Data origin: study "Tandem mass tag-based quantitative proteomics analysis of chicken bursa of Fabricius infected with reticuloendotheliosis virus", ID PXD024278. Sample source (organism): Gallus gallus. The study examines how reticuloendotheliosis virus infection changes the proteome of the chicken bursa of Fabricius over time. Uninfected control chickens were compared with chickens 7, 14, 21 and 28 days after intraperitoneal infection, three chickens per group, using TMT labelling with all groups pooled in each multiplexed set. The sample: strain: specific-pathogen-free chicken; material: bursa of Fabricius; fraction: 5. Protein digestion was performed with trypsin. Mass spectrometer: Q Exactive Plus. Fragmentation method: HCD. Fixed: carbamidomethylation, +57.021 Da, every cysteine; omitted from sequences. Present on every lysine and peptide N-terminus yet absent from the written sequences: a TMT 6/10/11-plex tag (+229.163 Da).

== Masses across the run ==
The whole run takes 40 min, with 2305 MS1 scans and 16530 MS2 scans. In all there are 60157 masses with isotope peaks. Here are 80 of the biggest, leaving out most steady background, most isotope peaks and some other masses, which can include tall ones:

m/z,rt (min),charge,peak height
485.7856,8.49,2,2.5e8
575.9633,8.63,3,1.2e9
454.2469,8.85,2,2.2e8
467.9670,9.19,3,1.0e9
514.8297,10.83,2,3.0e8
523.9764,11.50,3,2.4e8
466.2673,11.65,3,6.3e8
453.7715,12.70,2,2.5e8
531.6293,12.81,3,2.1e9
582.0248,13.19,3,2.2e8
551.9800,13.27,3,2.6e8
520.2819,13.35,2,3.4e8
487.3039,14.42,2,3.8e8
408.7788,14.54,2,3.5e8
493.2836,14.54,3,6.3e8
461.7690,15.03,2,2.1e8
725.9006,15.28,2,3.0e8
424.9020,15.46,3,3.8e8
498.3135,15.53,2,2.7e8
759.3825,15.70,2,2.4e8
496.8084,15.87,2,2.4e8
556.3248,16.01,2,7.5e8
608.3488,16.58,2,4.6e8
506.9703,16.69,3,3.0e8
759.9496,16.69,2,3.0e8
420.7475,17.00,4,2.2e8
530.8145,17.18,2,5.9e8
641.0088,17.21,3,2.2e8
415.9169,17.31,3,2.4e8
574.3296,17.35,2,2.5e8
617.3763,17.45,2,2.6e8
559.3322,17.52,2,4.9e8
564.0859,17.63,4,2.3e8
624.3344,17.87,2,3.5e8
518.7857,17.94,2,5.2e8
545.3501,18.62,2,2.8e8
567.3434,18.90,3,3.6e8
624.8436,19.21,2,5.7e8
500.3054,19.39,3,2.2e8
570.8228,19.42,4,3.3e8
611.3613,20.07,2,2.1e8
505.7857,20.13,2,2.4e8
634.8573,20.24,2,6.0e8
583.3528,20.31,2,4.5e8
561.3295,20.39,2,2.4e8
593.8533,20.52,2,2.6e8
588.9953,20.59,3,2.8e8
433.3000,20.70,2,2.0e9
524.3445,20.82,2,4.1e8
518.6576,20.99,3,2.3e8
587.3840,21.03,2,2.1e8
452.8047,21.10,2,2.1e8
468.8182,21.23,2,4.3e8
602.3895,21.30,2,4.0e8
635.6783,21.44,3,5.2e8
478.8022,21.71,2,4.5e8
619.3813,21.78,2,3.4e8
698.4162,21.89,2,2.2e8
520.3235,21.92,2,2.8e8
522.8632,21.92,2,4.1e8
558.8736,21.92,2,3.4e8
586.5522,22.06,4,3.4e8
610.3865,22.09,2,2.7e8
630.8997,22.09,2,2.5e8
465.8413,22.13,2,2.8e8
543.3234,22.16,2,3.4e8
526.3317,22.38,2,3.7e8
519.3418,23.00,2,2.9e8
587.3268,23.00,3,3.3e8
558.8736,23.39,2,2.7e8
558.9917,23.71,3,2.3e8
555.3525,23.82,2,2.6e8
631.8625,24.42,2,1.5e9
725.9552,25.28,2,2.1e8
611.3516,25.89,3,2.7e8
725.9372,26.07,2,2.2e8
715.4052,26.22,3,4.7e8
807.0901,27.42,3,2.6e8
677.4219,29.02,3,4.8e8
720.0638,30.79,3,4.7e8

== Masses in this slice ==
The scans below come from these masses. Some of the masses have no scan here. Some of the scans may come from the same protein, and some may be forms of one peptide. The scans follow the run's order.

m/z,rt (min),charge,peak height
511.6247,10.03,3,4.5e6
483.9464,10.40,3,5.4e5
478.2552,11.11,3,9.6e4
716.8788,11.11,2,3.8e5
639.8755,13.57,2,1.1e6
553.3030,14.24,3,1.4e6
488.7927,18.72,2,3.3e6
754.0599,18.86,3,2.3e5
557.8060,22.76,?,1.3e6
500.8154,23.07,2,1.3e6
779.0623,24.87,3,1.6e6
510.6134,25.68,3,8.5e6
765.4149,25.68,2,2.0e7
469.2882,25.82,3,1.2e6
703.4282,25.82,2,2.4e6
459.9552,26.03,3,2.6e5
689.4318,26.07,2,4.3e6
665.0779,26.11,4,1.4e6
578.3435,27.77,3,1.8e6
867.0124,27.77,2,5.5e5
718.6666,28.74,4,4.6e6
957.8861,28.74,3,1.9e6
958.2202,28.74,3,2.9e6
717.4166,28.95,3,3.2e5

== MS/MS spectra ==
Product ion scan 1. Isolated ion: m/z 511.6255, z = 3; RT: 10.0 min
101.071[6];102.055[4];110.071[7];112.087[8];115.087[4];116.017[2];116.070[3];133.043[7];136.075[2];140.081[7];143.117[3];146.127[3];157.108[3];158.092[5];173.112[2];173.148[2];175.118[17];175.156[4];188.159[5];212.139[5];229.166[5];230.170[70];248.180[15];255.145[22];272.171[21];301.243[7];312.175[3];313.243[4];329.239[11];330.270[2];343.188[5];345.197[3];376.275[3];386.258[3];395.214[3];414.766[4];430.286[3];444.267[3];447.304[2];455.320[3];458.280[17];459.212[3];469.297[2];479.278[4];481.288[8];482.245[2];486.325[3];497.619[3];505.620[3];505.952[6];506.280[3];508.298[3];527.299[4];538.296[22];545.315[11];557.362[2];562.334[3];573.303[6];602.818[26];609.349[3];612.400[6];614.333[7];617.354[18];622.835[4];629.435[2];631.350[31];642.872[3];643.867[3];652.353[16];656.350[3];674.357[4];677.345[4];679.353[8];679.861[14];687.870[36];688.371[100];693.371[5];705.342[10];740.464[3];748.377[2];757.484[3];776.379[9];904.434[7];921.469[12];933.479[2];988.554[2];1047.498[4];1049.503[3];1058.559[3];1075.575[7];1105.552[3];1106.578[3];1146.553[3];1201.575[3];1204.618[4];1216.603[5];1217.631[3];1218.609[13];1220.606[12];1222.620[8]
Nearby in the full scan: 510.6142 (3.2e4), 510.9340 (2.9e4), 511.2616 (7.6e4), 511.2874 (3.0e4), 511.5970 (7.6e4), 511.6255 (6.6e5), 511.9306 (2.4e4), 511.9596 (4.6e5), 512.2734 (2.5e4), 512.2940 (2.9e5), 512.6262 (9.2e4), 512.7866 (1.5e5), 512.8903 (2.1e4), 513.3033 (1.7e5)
What each peak is:
ion	m/z
whole tag	230.170
b(7) 2+	631.350
y(8) 2+	602.818
y(2)-NH3	255.145
y(7) 2+	538.296
y(2)	272.171
y(1)	175.118
b(2)	458.280
b(1)	329.239
b(3)	545.315
b(4)	705.342
b(5)	776.379
immonium R-NH3	112.087
immonium C(cam)	133.043
a(1)	301.243
b(6)	904.434
y(7)	1075.575
prec-NH3 3+	505.952
y(3)-NH3	612.400
immonium Q	101.071
y(1)-NH3	158.092
y(8)	1204.618
immonium E	102.055
a(4)	677.345
y(5) 2+	414.766
b(7)-NH3 2+	622.835
b(3)-H2O	527.299
y(1)-H2O	157.108
y(7)-NH3	1058.559
a(2)	430.286
y(4)-NH3	740.464
prec-H2O 3+	505.620
y(4)	757.484
int. AQK	557.362
y(6)	988.554
Best match: VESCAQKPR
P(correct): 99%
Source protein: B-cadherin (K-CAM, P33145)
Likely co-fragmented peptide: DVETTGQIM[Oxidation]HR (3+), giving y(2) 312.175, b(2) 444.267, y(3) 459.212, b(3) 573.303, b(4) 674.357, b(9) 1220.606

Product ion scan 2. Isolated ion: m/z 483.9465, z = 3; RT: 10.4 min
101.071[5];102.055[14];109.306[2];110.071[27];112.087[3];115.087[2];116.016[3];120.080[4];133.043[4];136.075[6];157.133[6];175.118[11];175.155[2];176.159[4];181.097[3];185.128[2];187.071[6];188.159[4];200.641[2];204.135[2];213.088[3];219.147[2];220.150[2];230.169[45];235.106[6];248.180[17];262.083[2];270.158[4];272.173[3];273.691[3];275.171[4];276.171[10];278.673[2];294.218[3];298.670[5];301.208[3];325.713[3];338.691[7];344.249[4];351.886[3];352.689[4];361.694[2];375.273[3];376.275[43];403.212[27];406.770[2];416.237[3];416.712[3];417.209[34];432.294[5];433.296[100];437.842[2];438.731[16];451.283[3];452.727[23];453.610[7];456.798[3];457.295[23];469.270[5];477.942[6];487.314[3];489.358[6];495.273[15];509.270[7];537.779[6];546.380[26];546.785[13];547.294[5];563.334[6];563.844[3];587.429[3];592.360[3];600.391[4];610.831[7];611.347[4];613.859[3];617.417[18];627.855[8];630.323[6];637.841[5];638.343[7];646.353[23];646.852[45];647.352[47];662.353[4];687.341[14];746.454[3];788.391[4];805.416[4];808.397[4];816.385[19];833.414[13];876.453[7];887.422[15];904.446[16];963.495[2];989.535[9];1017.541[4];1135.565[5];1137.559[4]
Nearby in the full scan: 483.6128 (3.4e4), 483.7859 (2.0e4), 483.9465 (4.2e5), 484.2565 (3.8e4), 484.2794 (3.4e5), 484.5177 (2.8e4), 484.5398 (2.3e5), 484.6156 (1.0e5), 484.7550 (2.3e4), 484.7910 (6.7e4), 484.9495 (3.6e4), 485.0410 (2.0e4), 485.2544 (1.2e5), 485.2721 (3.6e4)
What each peak is:
ion	m/z
y(2)	433.296
b(3)	647.352
whole tag	230.169
y(1)	376.275
b(5) 2+	417.209
y(3)	546.380
b(6) 2+	452.727
b(5)-NH3	816.385
y(4)	617.417
b(6)	904.446
b(6)-NH3	887.422
immonium E	102.055
b(4)-NH3	687.341
b(5)	833.414
a(7)	989.535
a(6)	876.453
b(7) 2+	509.270
b(3)-NH3	630.323
prec-H2O 3+	477.942
int. GE	187.071
b(8) 2+	537.779
int. AI-CO	157.133
y(4)-NH3	600.391
b(7)	1017.541
b(4) 2+	352.689
a(5)	805.416
immonium C(cam)	133.043
y(3) 2+	273.691
y(5)	746.454
b(2)	487.314
immonium R-NH3	112.087
int. TC	262.083
int. AI	185.128
Best match: RTCGEAIGK
P(correct): 99%
Source protein: Zinc finger protein 281 (LOC107053919, A0A8V0YGZ0)

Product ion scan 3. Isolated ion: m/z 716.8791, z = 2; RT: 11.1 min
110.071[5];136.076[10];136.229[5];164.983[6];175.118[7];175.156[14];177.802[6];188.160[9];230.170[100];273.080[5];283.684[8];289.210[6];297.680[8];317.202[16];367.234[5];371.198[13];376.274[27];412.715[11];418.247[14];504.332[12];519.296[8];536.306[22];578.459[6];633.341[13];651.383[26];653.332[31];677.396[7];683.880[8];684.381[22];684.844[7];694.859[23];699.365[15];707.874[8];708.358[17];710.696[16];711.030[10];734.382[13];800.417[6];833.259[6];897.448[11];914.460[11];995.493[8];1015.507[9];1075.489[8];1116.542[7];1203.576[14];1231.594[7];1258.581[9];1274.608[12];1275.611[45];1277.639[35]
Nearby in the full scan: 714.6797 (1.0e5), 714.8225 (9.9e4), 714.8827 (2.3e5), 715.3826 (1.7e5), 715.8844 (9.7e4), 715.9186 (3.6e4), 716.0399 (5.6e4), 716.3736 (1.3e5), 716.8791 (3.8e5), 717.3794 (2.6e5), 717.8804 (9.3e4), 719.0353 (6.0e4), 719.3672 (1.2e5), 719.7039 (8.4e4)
What each peak is:
ion	m/z
whole tag	230.170
y(1)	376.274
y(2)	536.306
prec-NH3 2+	708.358
b(1)	317.202
y(3)	699.365
b(2)	418.247
b(5)	734.382
b(4)	633.341
b(6)	897.448
y(5)	914.460
immonium Y	136.076
y(6)	1015.507
b(3)	519.296
prec-H2O 2+	707.874
y(7)	1116.542
a(1)	289.210
y(4)	800.417
Best match: STTNTYCK
P(correct): 99%
Source protein: Adhesion G-protein coupled receptor G6 (ADGRG6, F1P1B2)

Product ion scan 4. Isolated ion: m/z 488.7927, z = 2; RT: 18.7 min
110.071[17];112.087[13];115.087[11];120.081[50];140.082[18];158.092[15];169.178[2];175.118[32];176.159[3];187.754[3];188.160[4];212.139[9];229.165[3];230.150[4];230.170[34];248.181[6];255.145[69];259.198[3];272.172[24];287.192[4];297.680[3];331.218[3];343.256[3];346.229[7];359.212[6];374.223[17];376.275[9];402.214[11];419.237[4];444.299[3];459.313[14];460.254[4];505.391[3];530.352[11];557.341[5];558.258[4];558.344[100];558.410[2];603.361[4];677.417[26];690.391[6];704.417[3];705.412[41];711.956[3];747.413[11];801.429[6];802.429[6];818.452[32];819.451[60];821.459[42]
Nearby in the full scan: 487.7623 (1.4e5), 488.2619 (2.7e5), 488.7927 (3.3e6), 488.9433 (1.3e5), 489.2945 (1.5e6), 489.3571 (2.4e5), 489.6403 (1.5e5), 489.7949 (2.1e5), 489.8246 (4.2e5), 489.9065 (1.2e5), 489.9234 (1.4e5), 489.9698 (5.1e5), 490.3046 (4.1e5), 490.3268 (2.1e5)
What each peak is:
ion	m/z
b(4)	558.344
y(2)-NH3	255.145
immonium F	120.081
b(5)	705.412
whole tag	230.170
y(1)	175.118
a(5)	677.417
y(2)	272.172
b(2)	374.223
y(1)-NH3	158.092
a(3)	459.313
immonium R-NH3	112.087
a(4)	530.352
y(3)-NH3	402.214
a(2)	346.229
y(6)	690.391
b(1)	287.192
y(5)	603.361
y(3)	419.237
a(1)	259.198
Best match: GSIAFPR
P(correct): 95%
Source protein: Nucleolar complex protein 4 homolog (NOC4L, Q5ZJC7)

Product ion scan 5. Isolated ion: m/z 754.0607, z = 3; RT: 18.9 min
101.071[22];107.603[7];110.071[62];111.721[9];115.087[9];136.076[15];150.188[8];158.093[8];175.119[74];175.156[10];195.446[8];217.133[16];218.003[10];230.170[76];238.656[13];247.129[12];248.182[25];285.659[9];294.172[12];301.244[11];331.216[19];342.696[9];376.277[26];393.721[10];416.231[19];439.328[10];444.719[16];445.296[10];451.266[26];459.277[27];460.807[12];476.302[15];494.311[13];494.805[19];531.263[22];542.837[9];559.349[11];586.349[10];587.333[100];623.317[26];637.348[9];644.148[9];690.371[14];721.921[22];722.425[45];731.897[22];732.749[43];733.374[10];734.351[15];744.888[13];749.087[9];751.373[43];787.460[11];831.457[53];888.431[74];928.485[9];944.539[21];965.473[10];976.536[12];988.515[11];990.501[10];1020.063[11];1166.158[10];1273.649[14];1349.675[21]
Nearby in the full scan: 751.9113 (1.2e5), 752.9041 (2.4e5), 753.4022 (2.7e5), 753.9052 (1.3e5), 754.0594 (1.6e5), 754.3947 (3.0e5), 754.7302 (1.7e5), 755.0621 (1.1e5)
What each peak is:
ion	m/z
b(3)	587.333
whole tag	230.170
y(1)	175.119
y(7)	888.431
immonium H	110.071
b(5)	831.457
y(6)	751.373
b(2)	459.277
y(3)	451.266
y(5)	623.317
immonium Q	101.071
b(6)	944.539
b(1)	331.216
y(7) 2+	444.719
immonium Y	136.076
y(6)-NH3	734.351
y(16) 2+	965.473
y(1)-NH3	158.093
Best match: TQQPFLSNQVHQGDLYR
P(correct): 99%
Source protein: Angiomotin (AMOT, A0A8V0YNW6)

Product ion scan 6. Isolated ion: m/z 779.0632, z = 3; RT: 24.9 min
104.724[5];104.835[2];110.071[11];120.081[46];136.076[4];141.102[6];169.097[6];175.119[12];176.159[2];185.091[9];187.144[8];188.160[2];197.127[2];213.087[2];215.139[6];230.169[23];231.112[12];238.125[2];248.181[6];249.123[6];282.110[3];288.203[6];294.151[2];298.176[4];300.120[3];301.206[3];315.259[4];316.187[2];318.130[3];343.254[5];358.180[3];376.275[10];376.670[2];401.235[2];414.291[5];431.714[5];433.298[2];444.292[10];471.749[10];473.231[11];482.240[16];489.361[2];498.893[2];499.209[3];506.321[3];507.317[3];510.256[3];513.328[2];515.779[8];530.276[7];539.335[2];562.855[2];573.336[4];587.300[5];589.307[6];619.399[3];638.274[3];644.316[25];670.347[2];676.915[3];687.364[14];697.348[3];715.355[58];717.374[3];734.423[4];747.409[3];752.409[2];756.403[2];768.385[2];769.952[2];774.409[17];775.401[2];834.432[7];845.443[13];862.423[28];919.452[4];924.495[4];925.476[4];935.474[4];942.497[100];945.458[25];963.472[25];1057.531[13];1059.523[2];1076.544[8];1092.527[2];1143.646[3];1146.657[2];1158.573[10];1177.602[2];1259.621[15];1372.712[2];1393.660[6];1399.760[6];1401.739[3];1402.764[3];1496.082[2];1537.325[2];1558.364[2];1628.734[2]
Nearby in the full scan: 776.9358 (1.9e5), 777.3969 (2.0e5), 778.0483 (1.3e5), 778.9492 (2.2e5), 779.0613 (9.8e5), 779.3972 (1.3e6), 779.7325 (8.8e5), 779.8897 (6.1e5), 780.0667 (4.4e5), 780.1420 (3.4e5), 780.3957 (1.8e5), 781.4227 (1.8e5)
What each peak is:
ion	m/z
y(9)	942.497
b(6)	715.355
immonium F	120.081
b(7)	862.423
b(5)	644.316
b(8)-H2O	945.458
b(8)	963.472
whole tag	230.169
y(7)	774.409
y(12)	1259.621
a(6)	687.364
y(10)	1057.531
y(8)	845.443
y(1)	175.119
int. FT-H2O	231.112
y(11)	1158.573
y(4)	444.292
y(9) 2+	471.749
int. DP-CO	185.091
int. TI-CO	187.144
b(9)	1076.544
a(7)	834.432
b(3)	530.276
int. TI	215.139
int. FT	249.123
y(2)	288.203
int. PA	169.097
int. PA-CO	141.102
b(4)	587.300
y(5)	573.336
y(9)-H2O	924.495
y(9)-NH3	925.476
int. TIT-H2O	298.176
a(8)	935.474
int. TTD	318.130
int. TTD-H2O	300.120
b(6)-H2O	697.348
y(6)-NH3	670.347
b(2)	401.235
int. TI-H2O	197.127
y(7)-H2O	756.403
y(13)	1372.712
b(10)	1177.602
b(9)-NH3	1059.523
int. DP	213.087
int. TIT	316.187
Best match: GNEGGAFTITTDPASNEGVLR
P(correct): 99%
Source protein: B-cadherin (K-CAM, P33145)

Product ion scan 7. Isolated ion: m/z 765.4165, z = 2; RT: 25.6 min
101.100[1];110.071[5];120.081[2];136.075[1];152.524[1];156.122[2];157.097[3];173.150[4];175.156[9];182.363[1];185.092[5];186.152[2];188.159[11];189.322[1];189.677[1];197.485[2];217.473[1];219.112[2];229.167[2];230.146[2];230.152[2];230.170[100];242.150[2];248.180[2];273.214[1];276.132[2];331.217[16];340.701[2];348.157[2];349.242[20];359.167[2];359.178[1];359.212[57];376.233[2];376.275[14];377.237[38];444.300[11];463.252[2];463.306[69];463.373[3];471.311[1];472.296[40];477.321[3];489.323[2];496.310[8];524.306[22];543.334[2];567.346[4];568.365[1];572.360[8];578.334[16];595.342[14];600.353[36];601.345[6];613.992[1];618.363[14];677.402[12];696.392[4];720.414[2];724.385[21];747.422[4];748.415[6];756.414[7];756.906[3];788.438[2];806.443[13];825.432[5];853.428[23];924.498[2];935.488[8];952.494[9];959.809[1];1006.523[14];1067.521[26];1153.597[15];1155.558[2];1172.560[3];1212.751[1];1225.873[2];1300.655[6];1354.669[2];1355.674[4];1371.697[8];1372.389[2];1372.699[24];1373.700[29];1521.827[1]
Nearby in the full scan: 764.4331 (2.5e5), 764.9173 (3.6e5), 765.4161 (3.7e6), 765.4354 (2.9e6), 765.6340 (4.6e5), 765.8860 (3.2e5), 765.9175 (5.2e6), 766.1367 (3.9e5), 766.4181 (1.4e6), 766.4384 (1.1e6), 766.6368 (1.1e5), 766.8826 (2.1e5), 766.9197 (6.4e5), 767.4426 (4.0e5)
What each peak is:
ion	m/z
whole tag	230.170
y(2)	463.306
b(1)	377.237
b(7)	1067.521
b(5)	853.428
b(2)	524.306
b(4)	724.385
a(1)	349.242
y(3)	578.334
y(8)	1153.597
b(3)	595.342
y(7)	1006.523
y(1)	376.275
y(5)	806.443
y(4)	677.402
b(6)	952.494
y(6)	935.488
a(2)	496.310
prec-H2O 2+	756.414
a(5)	825.432
a(4)	696.392
a(3)	567.346
prec-NH3 2+	756.906
int. FAE	348.157
int. FA	219.112
immonium F	120.081
y(5)-H2O	788.438
a(6)	924.498
Best match: FFAEEVDSK
P(correct): 99%
Source protein: Complex I assembly factor ACAD9, mitochondrial (RCJMB04_20f2, Q5ZJ68)

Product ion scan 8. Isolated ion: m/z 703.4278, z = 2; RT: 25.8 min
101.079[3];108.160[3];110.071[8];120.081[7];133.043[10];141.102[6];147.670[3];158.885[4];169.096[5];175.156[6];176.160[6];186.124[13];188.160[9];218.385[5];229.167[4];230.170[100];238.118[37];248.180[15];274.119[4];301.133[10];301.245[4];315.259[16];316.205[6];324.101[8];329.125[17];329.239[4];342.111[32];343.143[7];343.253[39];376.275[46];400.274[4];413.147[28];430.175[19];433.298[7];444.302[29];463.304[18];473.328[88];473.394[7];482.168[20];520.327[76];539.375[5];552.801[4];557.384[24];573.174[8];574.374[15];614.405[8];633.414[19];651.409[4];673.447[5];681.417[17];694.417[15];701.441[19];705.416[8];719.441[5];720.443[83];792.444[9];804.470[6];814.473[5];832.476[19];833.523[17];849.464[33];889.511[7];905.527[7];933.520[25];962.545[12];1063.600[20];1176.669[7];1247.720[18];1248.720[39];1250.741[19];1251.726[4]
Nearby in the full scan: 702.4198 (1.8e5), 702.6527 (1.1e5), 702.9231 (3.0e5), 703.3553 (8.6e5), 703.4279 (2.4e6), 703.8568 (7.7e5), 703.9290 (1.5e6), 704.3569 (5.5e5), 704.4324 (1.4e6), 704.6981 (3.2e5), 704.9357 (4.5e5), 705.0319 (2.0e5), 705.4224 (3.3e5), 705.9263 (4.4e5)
What each peak is:
ion	m/z
whole tag	230.170
y(2)	473.328
y(1)	376.275
b(1)	343.253
y(6)	849.464
b(2)	444.302
b(7)	933.520
b(3)	557.384
y(8)	1063.600
b(5)	701.441
b(6)	832.476
a(1)	315.259
prec-H2O 2+	694.417
y(3)	574.374
y(7)	962.545
y(5)	792.444
b(4)	614.405
y(4)	705.416
a(7)	905.527
b(6)-H2O	814.473
b(3)-H2O	539.375
Best match: LTLGSMTPK
P(correct): 99%
Source protein: Ankyrin repeat domain 13A (ANKRD13A, A0A8V0ZT30)

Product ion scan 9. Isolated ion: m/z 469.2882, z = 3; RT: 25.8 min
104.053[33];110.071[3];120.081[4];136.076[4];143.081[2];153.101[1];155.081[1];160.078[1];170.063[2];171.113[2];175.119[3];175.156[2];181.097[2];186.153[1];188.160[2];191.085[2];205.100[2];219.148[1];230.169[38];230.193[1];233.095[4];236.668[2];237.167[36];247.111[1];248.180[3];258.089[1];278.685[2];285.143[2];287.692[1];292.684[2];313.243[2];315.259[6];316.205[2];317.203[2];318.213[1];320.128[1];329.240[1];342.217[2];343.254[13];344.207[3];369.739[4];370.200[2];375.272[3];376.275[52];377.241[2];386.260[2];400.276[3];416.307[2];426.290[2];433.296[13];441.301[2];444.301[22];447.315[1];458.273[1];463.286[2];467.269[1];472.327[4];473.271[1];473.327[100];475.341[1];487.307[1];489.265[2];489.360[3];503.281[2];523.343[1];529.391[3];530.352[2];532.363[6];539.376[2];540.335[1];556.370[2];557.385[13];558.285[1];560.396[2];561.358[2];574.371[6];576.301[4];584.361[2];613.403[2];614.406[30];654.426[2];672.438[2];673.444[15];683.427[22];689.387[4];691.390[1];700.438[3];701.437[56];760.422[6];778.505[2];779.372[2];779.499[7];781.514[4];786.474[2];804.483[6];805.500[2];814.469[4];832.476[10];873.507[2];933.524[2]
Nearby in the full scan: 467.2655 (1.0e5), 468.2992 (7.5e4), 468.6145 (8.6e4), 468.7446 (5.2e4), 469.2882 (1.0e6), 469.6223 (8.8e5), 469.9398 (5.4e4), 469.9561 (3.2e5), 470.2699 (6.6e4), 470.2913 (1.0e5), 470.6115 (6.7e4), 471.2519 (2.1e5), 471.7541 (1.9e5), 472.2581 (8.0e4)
Same neutral mass as scan 8, in a different charge state and at about the same time. The peaks in common include scan 8's b(3), b(4), b(5), b(6), b(7), y(1), y(2) and y(3).
What each peak is:
ion	m/z
y(2)	473.327
b(5)	701.437
y(1)	376.275
whole tag	230.169
y(2) 2+	237.167
immonium M	104.053
b(4)	614.406
b(5)-H2O	683.427
b(2)	444.301
a(5)	673.444
b(1)	343.254
b(3)	557.385
b(6)	832.476
y(3)	574.371
a(6)	804.483
a(1)	315.259
int. MT	233.095
b(6)-H2O	814.469
a(3)	529.391
y(4)-H2O 2+	344.207
a(2)	416.307
b(2)-H2O	426.290
int. LG	171.113
b(7)	933.524
y(3)-H2O 2+	278.685
prec-H2O 3+	463.286
int. MT-CO	205.100
y(3)-H2O	556.370
b(3)-H2O	539.376
y(3) 2+	287.692
int. SMT	320.128
y(7)-NH3 2+	473.271
Best match: LTLGSMTPK
P(correct): 99%
Source protein: Ankyrin repeat domain 13A (ANKRD13A, A0A8V0ZT30)

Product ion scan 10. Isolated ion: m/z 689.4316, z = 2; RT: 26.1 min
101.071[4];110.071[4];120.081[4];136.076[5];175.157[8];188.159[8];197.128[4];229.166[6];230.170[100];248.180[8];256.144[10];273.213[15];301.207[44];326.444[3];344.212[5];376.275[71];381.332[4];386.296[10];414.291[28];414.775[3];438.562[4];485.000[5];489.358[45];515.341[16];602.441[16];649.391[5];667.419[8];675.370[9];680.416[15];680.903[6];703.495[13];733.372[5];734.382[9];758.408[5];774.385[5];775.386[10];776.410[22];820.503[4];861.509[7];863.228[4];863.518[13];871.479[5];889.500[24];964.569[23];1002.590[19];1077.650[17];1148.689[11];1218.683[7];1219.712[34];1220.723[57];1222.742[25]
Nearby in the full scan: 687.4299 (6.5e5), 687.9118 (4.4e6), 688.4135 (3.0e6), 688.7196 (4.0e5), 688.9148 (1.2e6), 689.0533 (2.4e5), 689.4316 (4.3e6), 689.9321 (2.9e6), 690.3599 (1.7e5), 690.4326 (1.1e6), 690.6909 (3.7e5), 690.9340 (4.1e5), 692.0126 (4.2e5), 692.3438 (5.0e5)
What each peak is:
ion	m/z
whole tag	230.170
y(1)	376.275
y(2)	489.358
b(1)	301.207
b(2)	414.291
b(6)	889.500
y(6)	964.569
b(5)	776.410
b(7)	1002.590
y(7)	1077.650
y(3)	602.441
b(3)	515.341
a(1)	273.213
prec-H2O 2+	680.416
y(5)	863.518
y(4)	703.495
a(2)	386.296
b(4)	675.370
a(6)	861.509
b(5)-H2O	758.408
b(6)-H2O	871.479
Best match: ALTCTLLK
P(correct): 99%
Source protein: RNA N(6)-adenosine-methyltransferase METTL16 (METTL16, Q5ZIA0)

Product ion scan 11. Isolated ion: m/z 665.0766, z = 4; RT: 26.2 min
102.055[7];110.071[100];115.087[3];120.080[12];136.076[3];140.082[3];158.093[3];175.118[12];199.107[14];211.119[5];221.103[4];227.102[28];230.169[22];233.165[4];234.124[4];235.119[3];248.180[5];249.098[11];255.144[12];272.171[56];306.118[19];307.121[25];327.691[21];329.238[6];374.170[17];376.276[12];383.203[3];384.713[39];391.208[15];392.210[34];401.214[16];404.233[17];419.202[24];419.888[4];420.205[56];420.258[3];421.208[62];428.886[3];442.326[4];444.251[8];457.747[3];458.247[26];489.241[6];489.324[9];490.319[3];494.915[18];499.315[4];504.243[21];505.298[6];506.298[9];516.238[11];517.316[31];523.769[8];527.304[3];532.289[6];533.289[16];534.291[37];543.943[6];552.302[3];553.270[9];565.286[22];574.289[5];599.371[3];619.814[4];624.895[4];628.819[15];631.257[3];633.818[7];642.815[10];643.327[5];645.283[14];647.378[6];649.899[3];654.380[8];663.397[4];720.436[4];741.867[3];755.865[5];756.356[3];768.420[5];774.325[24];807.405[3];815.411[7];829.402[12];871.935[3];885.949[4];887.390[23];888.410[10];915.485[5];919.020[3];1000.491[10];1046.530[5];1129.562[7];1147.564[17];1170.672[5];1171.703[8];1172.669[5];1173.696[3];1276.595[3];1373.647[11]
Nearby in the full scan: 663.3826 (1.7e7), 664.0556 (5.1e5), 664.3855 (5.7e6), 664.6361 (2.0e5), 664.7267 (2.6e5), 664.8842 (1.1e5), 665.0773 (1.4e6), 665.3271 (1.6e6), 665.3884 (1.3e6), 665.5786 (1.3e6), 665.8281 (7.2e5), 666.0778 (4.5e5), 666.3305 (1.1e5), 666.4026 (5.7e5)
What each peak is:
ion	m/z
immonium H	110.071
y(2)	272.171
b(5) 2+	384.713
b(3)	517.316
int. PE	227.102
b(6) 2+	458.247
y(6)	774.325
whole tag	230.169
b(8)-H2O 2+	565.286
b(4) 2+	327.691
b(11) 3+	504.243
b(8)	1147.564
b(2)	404.233
int. PEF	374.170
y(3)	401.214
y(5)	645.283
int. PE-CO	199.107
b(12) 2+	829.402
y(1)	175.118
y(2)-NH3	255.144
immonium F	120.080
y(11)	1373.647
y(4)	516.238
b(9) 2+	642.815
y(8)	1000.491
a(3)	489.324
b(12) 3+	553.270
b(4)	654.380
b(7) 2+	523.769
b(8)-H2O	1129.562
immonium E	102.055
b(9)-H2O 2+	633.818
b(11) 2+	755.865
b(6)	915.485
b(8) 2+	574.289
b(7)	1046.530
b(5)	768.420
b(13) 2+	885.949
y(1)-NH3	158.093
b(9) 3+	428.886
y(10)	1276.595
int. HP	235.119
y(3)-H2O	383.203
Best match: SSIHNFMTHPEFILEEDEPR
P(correct): 99%
Source protein: Calcium-transporting ATPase (ATP2B4, A0A1D5PJX0)

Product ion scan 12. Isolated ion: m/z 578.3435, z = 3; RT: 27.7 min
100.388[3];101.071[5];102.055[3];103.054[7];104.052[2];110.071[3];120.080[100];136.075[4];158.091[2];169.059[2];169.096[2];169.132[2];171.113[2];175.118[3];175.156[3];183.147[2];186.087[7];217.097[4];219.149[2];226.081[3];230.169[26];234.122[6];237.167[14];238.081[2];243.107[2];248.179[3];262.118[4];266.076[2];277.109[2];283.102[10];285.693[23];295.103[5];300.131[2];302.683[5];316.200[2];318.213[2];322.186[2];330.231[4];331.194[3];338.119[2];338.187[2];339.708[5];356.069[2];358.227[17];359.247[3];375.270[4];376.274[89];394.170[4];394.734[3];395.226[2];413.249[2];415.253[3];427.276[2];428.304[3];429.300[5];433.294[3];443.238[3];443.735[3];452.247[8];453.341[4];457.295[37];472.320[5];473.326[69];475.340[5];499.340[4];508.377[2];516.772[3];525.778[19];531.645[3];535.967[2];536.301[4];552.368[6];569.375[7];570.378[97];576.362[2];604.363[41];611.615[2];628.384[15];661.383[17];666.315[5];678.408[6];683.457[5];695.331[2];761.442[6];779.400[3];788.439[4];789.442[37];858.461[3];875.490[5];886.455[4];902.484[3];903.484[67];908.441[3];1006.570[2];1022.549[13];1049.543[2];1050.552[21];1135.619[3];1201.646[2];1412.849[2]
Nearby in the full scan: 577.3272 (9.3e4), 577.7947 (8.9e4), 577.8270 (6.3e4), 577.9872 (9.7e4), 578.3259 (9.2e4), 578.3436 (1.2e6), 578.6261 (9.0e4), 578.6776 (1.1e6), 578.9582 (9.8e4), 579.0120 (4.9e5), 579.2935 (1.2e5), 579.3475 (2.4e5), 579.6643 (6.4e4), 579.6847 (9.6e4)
What each peak is:
ion	m/z
immonium F	120.080
y(3)	570.378
y(1)	376.274
y(2)	473.326
b(6)	903.484
b(3)	604.363
b(2)	457.295
b(5)	789.442
whole tag	230.169
y(3) 2+	285.693
b(7)	1050.552
b(4)	661.383
b(1)	358.227
y(2) 2+	237.167
int. GQ	186.087
y(3)-H2O	552.368
int. NF-CO	234.122
a(5)	761.442
immonium Q	101.071
a(2)	429.300
a(6)	875.490
y(4)	683.457
a(1)	330.231
int. NF	262.118
b(6)-NH3	886.455
y(1)-NH3	359.247
a(3)	576.362
int. GQN	300.131
int. GQ-CO	158.091
int. QN	243.107
Best match: QVFGQNFIPPK
P(correct): 99%
Source protein: Calcium-transporting ATPase (ATP2B4, A0A1D5PJX0)
Likely co-fragmented peptide: VVAEPVELSQEFR (3+), giving y(1) 175.118, y(2) 322.186, b(2) 428.304, b(3) 499.340, b(4) 628.384, y(5) 666.315, y(6) 779.400, y(7) 908.441

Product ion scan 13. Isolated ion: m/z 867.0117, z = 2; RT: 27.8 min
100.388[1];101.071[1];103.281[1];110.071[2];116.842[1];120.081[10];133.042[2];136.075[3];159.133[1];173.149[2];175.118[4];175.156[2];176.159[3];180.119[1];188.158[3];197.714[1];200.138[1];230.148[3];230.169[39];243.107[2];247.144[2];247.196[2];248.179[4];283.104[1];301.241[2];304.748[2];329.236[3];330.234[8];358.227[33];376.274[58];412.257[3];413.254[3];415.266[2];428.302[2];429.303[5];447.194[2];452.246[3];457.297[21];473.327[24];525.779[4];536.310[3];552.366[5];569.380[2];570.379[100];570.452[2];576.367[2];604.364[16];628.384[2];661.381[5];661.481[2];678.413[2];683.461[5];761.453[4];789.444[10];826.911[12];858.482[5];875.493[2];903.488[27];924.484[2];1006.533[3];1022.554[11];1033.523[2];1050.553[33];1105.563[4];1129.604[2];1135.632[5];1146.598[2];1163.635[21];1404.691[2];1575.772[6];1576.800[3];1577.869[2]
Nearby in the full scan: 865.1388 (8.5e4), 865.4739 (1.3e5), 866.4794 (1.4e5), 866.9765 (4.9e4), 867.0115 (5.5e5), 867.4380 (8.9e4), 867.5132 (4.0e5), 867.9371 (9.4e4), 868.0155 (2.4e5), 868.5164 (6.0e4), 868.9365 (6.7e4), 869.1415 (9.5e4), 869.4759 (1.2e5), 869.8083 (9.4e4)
Same neutral mass as scan 12, in a different charge state and at about the same time. Recurring here: scan 12's b(4), b(5), b(6), b(7), y(1), y(2), y(3) and y(4).
What each peak is:
ion	m/z
y(3)	570.379
y(1)	376.274
whole tag	230.169
b(7)	1050.553
b(1)	358.227
b(6)	903.488
y(2)	473.327
b(8)	1163.635
b(2)	457.297
b(3)	604.364
a(7)	1022.554
b(5)	789.444
immonium F	120.081
a(1)	330.234
y(4)	683.461
b(4)	661.381
y(3)-H2O	552.366
a(2)	429.303
a(5)	761.453
a(6)	875.493
int. QN	243.107
b(7)-NH3	1033.523
a(3)	576.367
int. FGQN	447.194
int. VF	247.144
immonium Q	101.071
Best match: QVFGQNFIPPK
P(correct): 99%
Source protein: Calcium-transporting ATPase (ATP2B4, A0A1D5PJX0)

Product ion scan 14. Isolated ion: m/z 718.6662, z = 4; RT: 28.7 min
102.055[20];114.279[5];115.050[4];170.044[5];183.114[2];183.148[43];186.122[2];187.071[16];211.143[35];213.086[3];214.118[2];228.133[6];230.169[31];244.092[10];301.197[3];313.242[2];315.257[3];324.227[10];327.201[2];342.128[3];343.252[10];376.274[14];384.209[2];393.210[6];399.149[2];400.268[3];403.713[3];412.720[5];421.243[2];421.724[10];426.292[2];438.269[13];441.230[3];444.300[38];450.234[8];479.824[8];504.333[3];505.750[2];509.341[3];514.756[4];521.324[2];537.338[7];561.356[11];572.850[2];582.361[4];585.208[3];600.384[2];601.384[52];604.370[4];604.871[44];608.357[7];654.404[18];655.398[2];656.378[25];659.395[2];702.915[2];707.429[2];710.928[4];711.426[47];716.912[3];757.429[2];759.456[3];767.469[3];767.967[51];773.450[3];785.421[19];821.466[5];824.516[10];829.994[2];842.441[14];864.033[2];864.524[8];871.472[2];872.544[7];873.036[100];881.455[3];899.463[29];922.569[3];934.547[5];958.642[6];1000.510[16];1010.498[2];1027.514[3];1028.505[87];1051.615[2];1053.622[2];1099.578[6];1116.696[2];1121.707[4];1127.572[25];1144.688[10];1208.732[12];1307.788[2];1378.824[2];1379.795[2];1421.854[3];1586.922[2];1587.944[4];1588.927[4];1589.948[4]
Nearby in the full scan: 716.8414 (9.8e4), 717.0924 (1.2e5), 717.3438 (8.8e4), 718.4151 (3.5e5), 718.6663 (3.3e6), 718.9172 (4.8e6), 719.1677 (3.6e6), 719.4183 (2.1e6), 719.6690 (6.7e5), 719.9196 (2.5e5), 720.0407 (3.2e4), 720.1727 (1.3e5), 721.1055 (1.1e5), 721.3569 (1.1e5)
What each peak is:
ion	m/z
y(11) 2+	873.036
b(8)	1028.505
y(3)	601.384
y(9) 2+	767.967
y(8) 2+	711.426
y(6) 2+	604.871
int. PI-CO	183.148
b(2)	444.300
int. PI	211.143
whole tag	230.169
b(7)	899.463
b(4)	656.378
b(9)	1127.572
immonium E	102.055
b(5)	785.421
y(7) 2+	654.404
int. EG	187.071
a(8)	1000.510
y(1)	376.274
b(6)	842.441
int. PILN	438.269
y(6)	1208.732
y(5) 2+	561.356
int. PIL	324.227
y(10) 2+	824.516
b(1)	343.252
int. EGG	244.092
y(4) 2+	479.824
y(11)-NH3 2+	864.524
int. PILNV	537.338
int. SYK	608.357
y(4)	958.642
a(9)	1099.578
int. LN	228.133
int. GG	115.050
y(11) 3+	582.361
y(5)	1121.707
y(12) 2+	922.569
int. PDEGGE	585.208
y(9)-NH3 2+	759.456
int. PD	213.086
a(1)	315.257
int. PDE	342.128
y(2)	504.333
y(3) 2+	301.197
b(7)-H2O	881.455
y(8)	1421.854
y(11)-H2O 2+	864.033
int. LNV	327.201
a(5)	757.429
y(8)-NH3 2+	702.915
a(7)	871.472
b(2)-H2O	426.292
int. PDEG	399.149
int. VSYK	707.429
int. YK	521.324
int. NV	214.118
int. NV-CO	186.122
b(8)-H2O	1010.498
Best match: LTPDEGGEVPILNVSYKPQK
P(correct): 99%
Source protein: ATP-binding cassette sub-family E member 1 (RLI, Q2PBA1)

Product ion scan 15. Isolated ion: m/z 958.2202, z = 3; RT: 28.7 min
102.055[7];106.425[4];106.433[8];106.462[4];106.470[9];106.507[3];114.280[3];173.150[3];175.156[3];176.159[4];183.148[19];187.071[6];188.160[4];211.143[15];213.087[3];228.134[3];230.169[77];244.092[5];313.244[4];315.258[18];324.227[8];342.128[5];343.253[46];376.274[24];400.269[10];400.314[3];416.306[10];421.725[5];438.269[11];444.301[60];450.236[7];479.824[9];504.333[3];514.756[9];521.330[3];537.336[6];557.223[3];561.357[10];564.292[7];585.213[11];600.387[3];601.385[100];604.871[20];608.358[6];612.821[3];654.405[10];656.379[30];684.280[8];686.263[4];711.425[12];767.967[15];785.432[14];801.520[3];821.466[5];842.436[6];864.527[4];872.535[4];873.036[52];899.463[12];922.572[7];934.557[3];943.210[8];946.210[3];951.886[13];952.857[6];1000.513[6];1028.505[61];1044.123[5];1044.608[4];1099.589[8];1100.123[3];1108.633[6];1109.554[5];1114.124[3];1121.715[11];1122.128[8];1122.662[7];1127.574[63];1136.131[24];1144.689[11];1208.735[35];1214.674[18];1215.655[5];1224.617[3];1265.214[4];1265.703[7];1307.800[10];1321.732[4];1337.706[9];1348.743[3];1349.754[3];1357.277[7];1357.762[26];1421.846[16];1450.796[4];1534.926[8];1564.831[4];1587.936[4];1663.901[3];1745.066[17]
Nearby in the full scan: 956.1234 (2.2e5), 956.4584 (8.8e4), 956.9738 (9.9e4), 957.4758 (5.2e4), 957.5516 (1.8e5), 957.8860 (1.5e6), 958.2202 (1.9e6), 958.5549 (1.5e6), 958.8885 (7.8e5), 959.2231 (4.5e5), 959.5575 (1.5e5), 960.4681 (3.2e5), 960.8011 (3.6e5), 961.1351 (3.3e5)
What each peak is:
ion	m/z
y(3)	601.385
whole tag	230.169
b(9)	1127.574
b(8)	1028.505
b(2)	444.301
y(11) 2+	873.036
b(1)	343.253
y(6)	1208.735
b(4)	656.379
b(17) 2+	1136.131
y(1)	376.274
y(6) 2+	604.871
int. PI-CO	183.148
y(18) 2+	1214.674
a(1)	315.258
y(11)	1745.066
y(8)	1421.846
int. PI	211.143
y(9) 2+	767.967
prec-H2O 3+	951.886
y(8) 2+	711.425
b(7)	899.463
int. PILN	438.269
int. PDEGGE	585.213
y(7)	1307.800
y(7) 2+	654.405
y(5) 2+	561.357
a(2)	416.306
y(4) 2+	479.824
b(11)	1337.706
int. PIL	324.227
y(9)	1534.926
immonium E	102.055
y(12) 2+	922.572
int. EG	187.071
b(6)	842.436
int. SYK	608.358
a(8)	1000.513
int. PILNV	537.336
y(16) 2+	1108.633
int. EGG	244.092
int. PDE	342.128
b(9)-H2O	1109.554
y(11)-NH3 2+	864.527
b(12)	1450.796
b(13)	1564.831
y(2)	504.333
int. PD	213.087
int. LN	228.134
int. YK	521.330
b(10)	1224.617
y(16)-NH3 2+	1100.123
b(14)	1663.901
Best match: LTPDEGGEVPILNVSYKPQK at M+1
P(correct): 99%
Source protein: ATP-binding cassette sub-family E member 1 (RLI, Q2PBA1)

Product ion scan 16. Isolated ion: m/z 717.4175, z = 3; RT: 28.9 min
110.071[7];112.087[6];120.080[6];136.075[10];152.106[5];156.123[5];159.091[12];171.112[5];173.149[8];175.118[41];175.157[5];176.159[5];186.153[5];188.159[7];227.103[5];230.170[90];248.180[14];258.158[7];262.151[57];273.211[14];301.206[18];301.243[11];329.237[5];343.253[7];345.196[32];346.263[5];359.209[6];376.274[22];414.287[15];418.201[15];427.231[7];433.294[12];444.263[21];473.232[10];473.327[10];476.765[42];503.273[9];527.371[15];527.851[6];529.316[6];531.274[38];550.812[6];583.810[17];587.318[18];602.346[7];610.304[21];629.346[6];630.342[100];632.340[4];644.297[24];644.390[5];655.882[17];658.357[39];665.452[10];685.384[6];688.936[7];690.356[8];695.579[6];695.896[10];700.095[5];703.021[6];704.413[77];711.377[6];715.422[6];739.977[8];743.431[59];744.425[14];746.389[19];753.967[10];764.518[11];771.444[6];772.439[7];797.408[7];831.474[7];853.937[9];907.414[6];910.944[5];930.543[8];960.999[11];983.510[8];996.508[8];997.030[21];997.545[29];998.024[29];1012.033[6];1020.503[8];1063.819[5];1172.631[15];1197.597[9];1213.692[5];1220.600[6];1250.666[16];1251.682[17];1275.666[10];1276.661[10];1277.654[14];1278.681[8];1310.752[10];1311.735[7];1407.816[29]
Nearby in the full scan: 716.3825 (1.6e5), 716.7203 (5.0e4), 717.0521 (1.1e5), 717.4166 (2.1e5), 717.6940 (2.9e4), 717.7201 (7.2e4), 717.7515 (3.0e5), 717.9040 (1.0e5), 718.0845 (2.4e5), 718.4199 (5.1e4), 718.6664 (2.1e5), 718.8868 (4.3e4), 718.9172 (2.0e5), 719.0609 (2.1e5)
What each peak is:
ion	m/z
b(3)	630.342
whole tag	230.170
y(10) 2+	704.413
b(4)	743.431
y(1)	175.118
b(2)	531.274
b(1)	345.196
y(10)	1407.816
y(5)	644.297
y(9) 2+	655.882
y(3)	418.201
immonium W	159.091
int. PPIKV	764.518
b(9) 2+	753.967
y(10)-NH3 2+	695.896
int. PPIK	665.452
y(9)	1310.752
a(2)	503.273
a(3)	602.346
immonium R-NH3	112.087
y(7) 2+	550.812
y(8)	1213.692
Best match: DWVIPPIKVPENER
P(correct): 99%
Source protein: B-cadherin (K-CAM, P33145)

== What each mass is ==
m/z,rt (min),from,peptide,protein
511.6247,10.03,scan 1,VESCAQKPR,K-CAM
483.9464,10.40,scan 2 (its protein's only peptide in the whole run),RTCGEAIGK,Zinc finger protein 281 (A0A8V0YGZ0) (rests on one peptide)
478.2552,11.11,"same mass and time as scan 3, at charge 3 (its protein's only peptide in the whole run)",STTNTYCK,ADGRG6 (rests on one peptide)
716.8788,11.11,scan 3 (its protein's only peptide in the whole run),STTNTYCK,ADGRG6 (rests on one peptide)
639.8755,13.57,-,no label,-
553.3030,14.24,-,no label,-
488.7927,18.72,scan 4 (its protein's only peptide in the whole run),GSIAFPR,NOC4L (rests on one peptide)
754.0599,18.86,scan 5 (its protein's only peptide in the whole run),TQQPFLSNQVHQGDLYR,AMOT (rests on one peptide)
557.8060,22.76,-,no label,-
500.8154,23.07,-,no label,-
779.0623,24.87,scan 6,GNEGGAFTITTDPASNEGVLR,K-CAM
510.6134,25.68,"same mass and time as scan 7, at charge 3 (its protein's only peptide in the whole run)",FFAEEVDSK,"Complex I assembly factor ACAD9, mitochondrial (Q5ZJ68) (rests on one peptide)"
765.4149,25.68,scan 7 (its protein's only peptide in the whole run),FFAEEVDSK,"Complex I assembly factor ACAD9, mitochondrial (Q5ZJ68) (rests on one peptide)"
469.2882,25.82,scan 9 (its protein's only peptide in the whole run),LTLGSMTPK,ANKRD13A (rests on one peptide)
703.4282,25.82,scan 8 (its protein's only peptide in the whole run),LTLGSMTPK,ANKRD13A (rests on one peptide)
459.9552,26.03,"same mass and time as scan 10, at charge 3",ALTCTLLK,METTL16
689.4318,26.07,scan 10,ALTCTLLK,METTL16
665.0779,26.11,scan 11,SSIHNFMTHPEFILEEDEPR,ATP2B4
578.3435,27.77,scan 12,QVFGQNFIPPK,ATP2B4
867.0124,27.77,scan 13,QVFGQNFIPPK,ATP2B4
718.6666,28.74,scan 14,LTPDEGGEVPILNVSYKPQK,RLI
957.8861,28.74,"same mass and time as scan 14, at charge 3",LTPDEGGEVPILNVSYKPQK,RLI
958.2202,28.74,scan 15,LTPDEGGEVPILNVSYKPQK at M+1,RLI
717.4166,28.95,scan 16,DWVIPPIKVPENER,K-CAM

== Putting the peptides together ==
- Scans 1, 6 and 16: 3 peptides of B-cadherin (K-CAM, P33145). These scans cover residues 7-20, 270-290 and 543-551 of its 732 residues.
- Scans 11, 12 and 13: 2 peptides of Calcium-transporting ATPase (ATP2B4, A0A1D5PJX0). These scans cover residues 79-89 and 1129-1148 of its 1208 residues.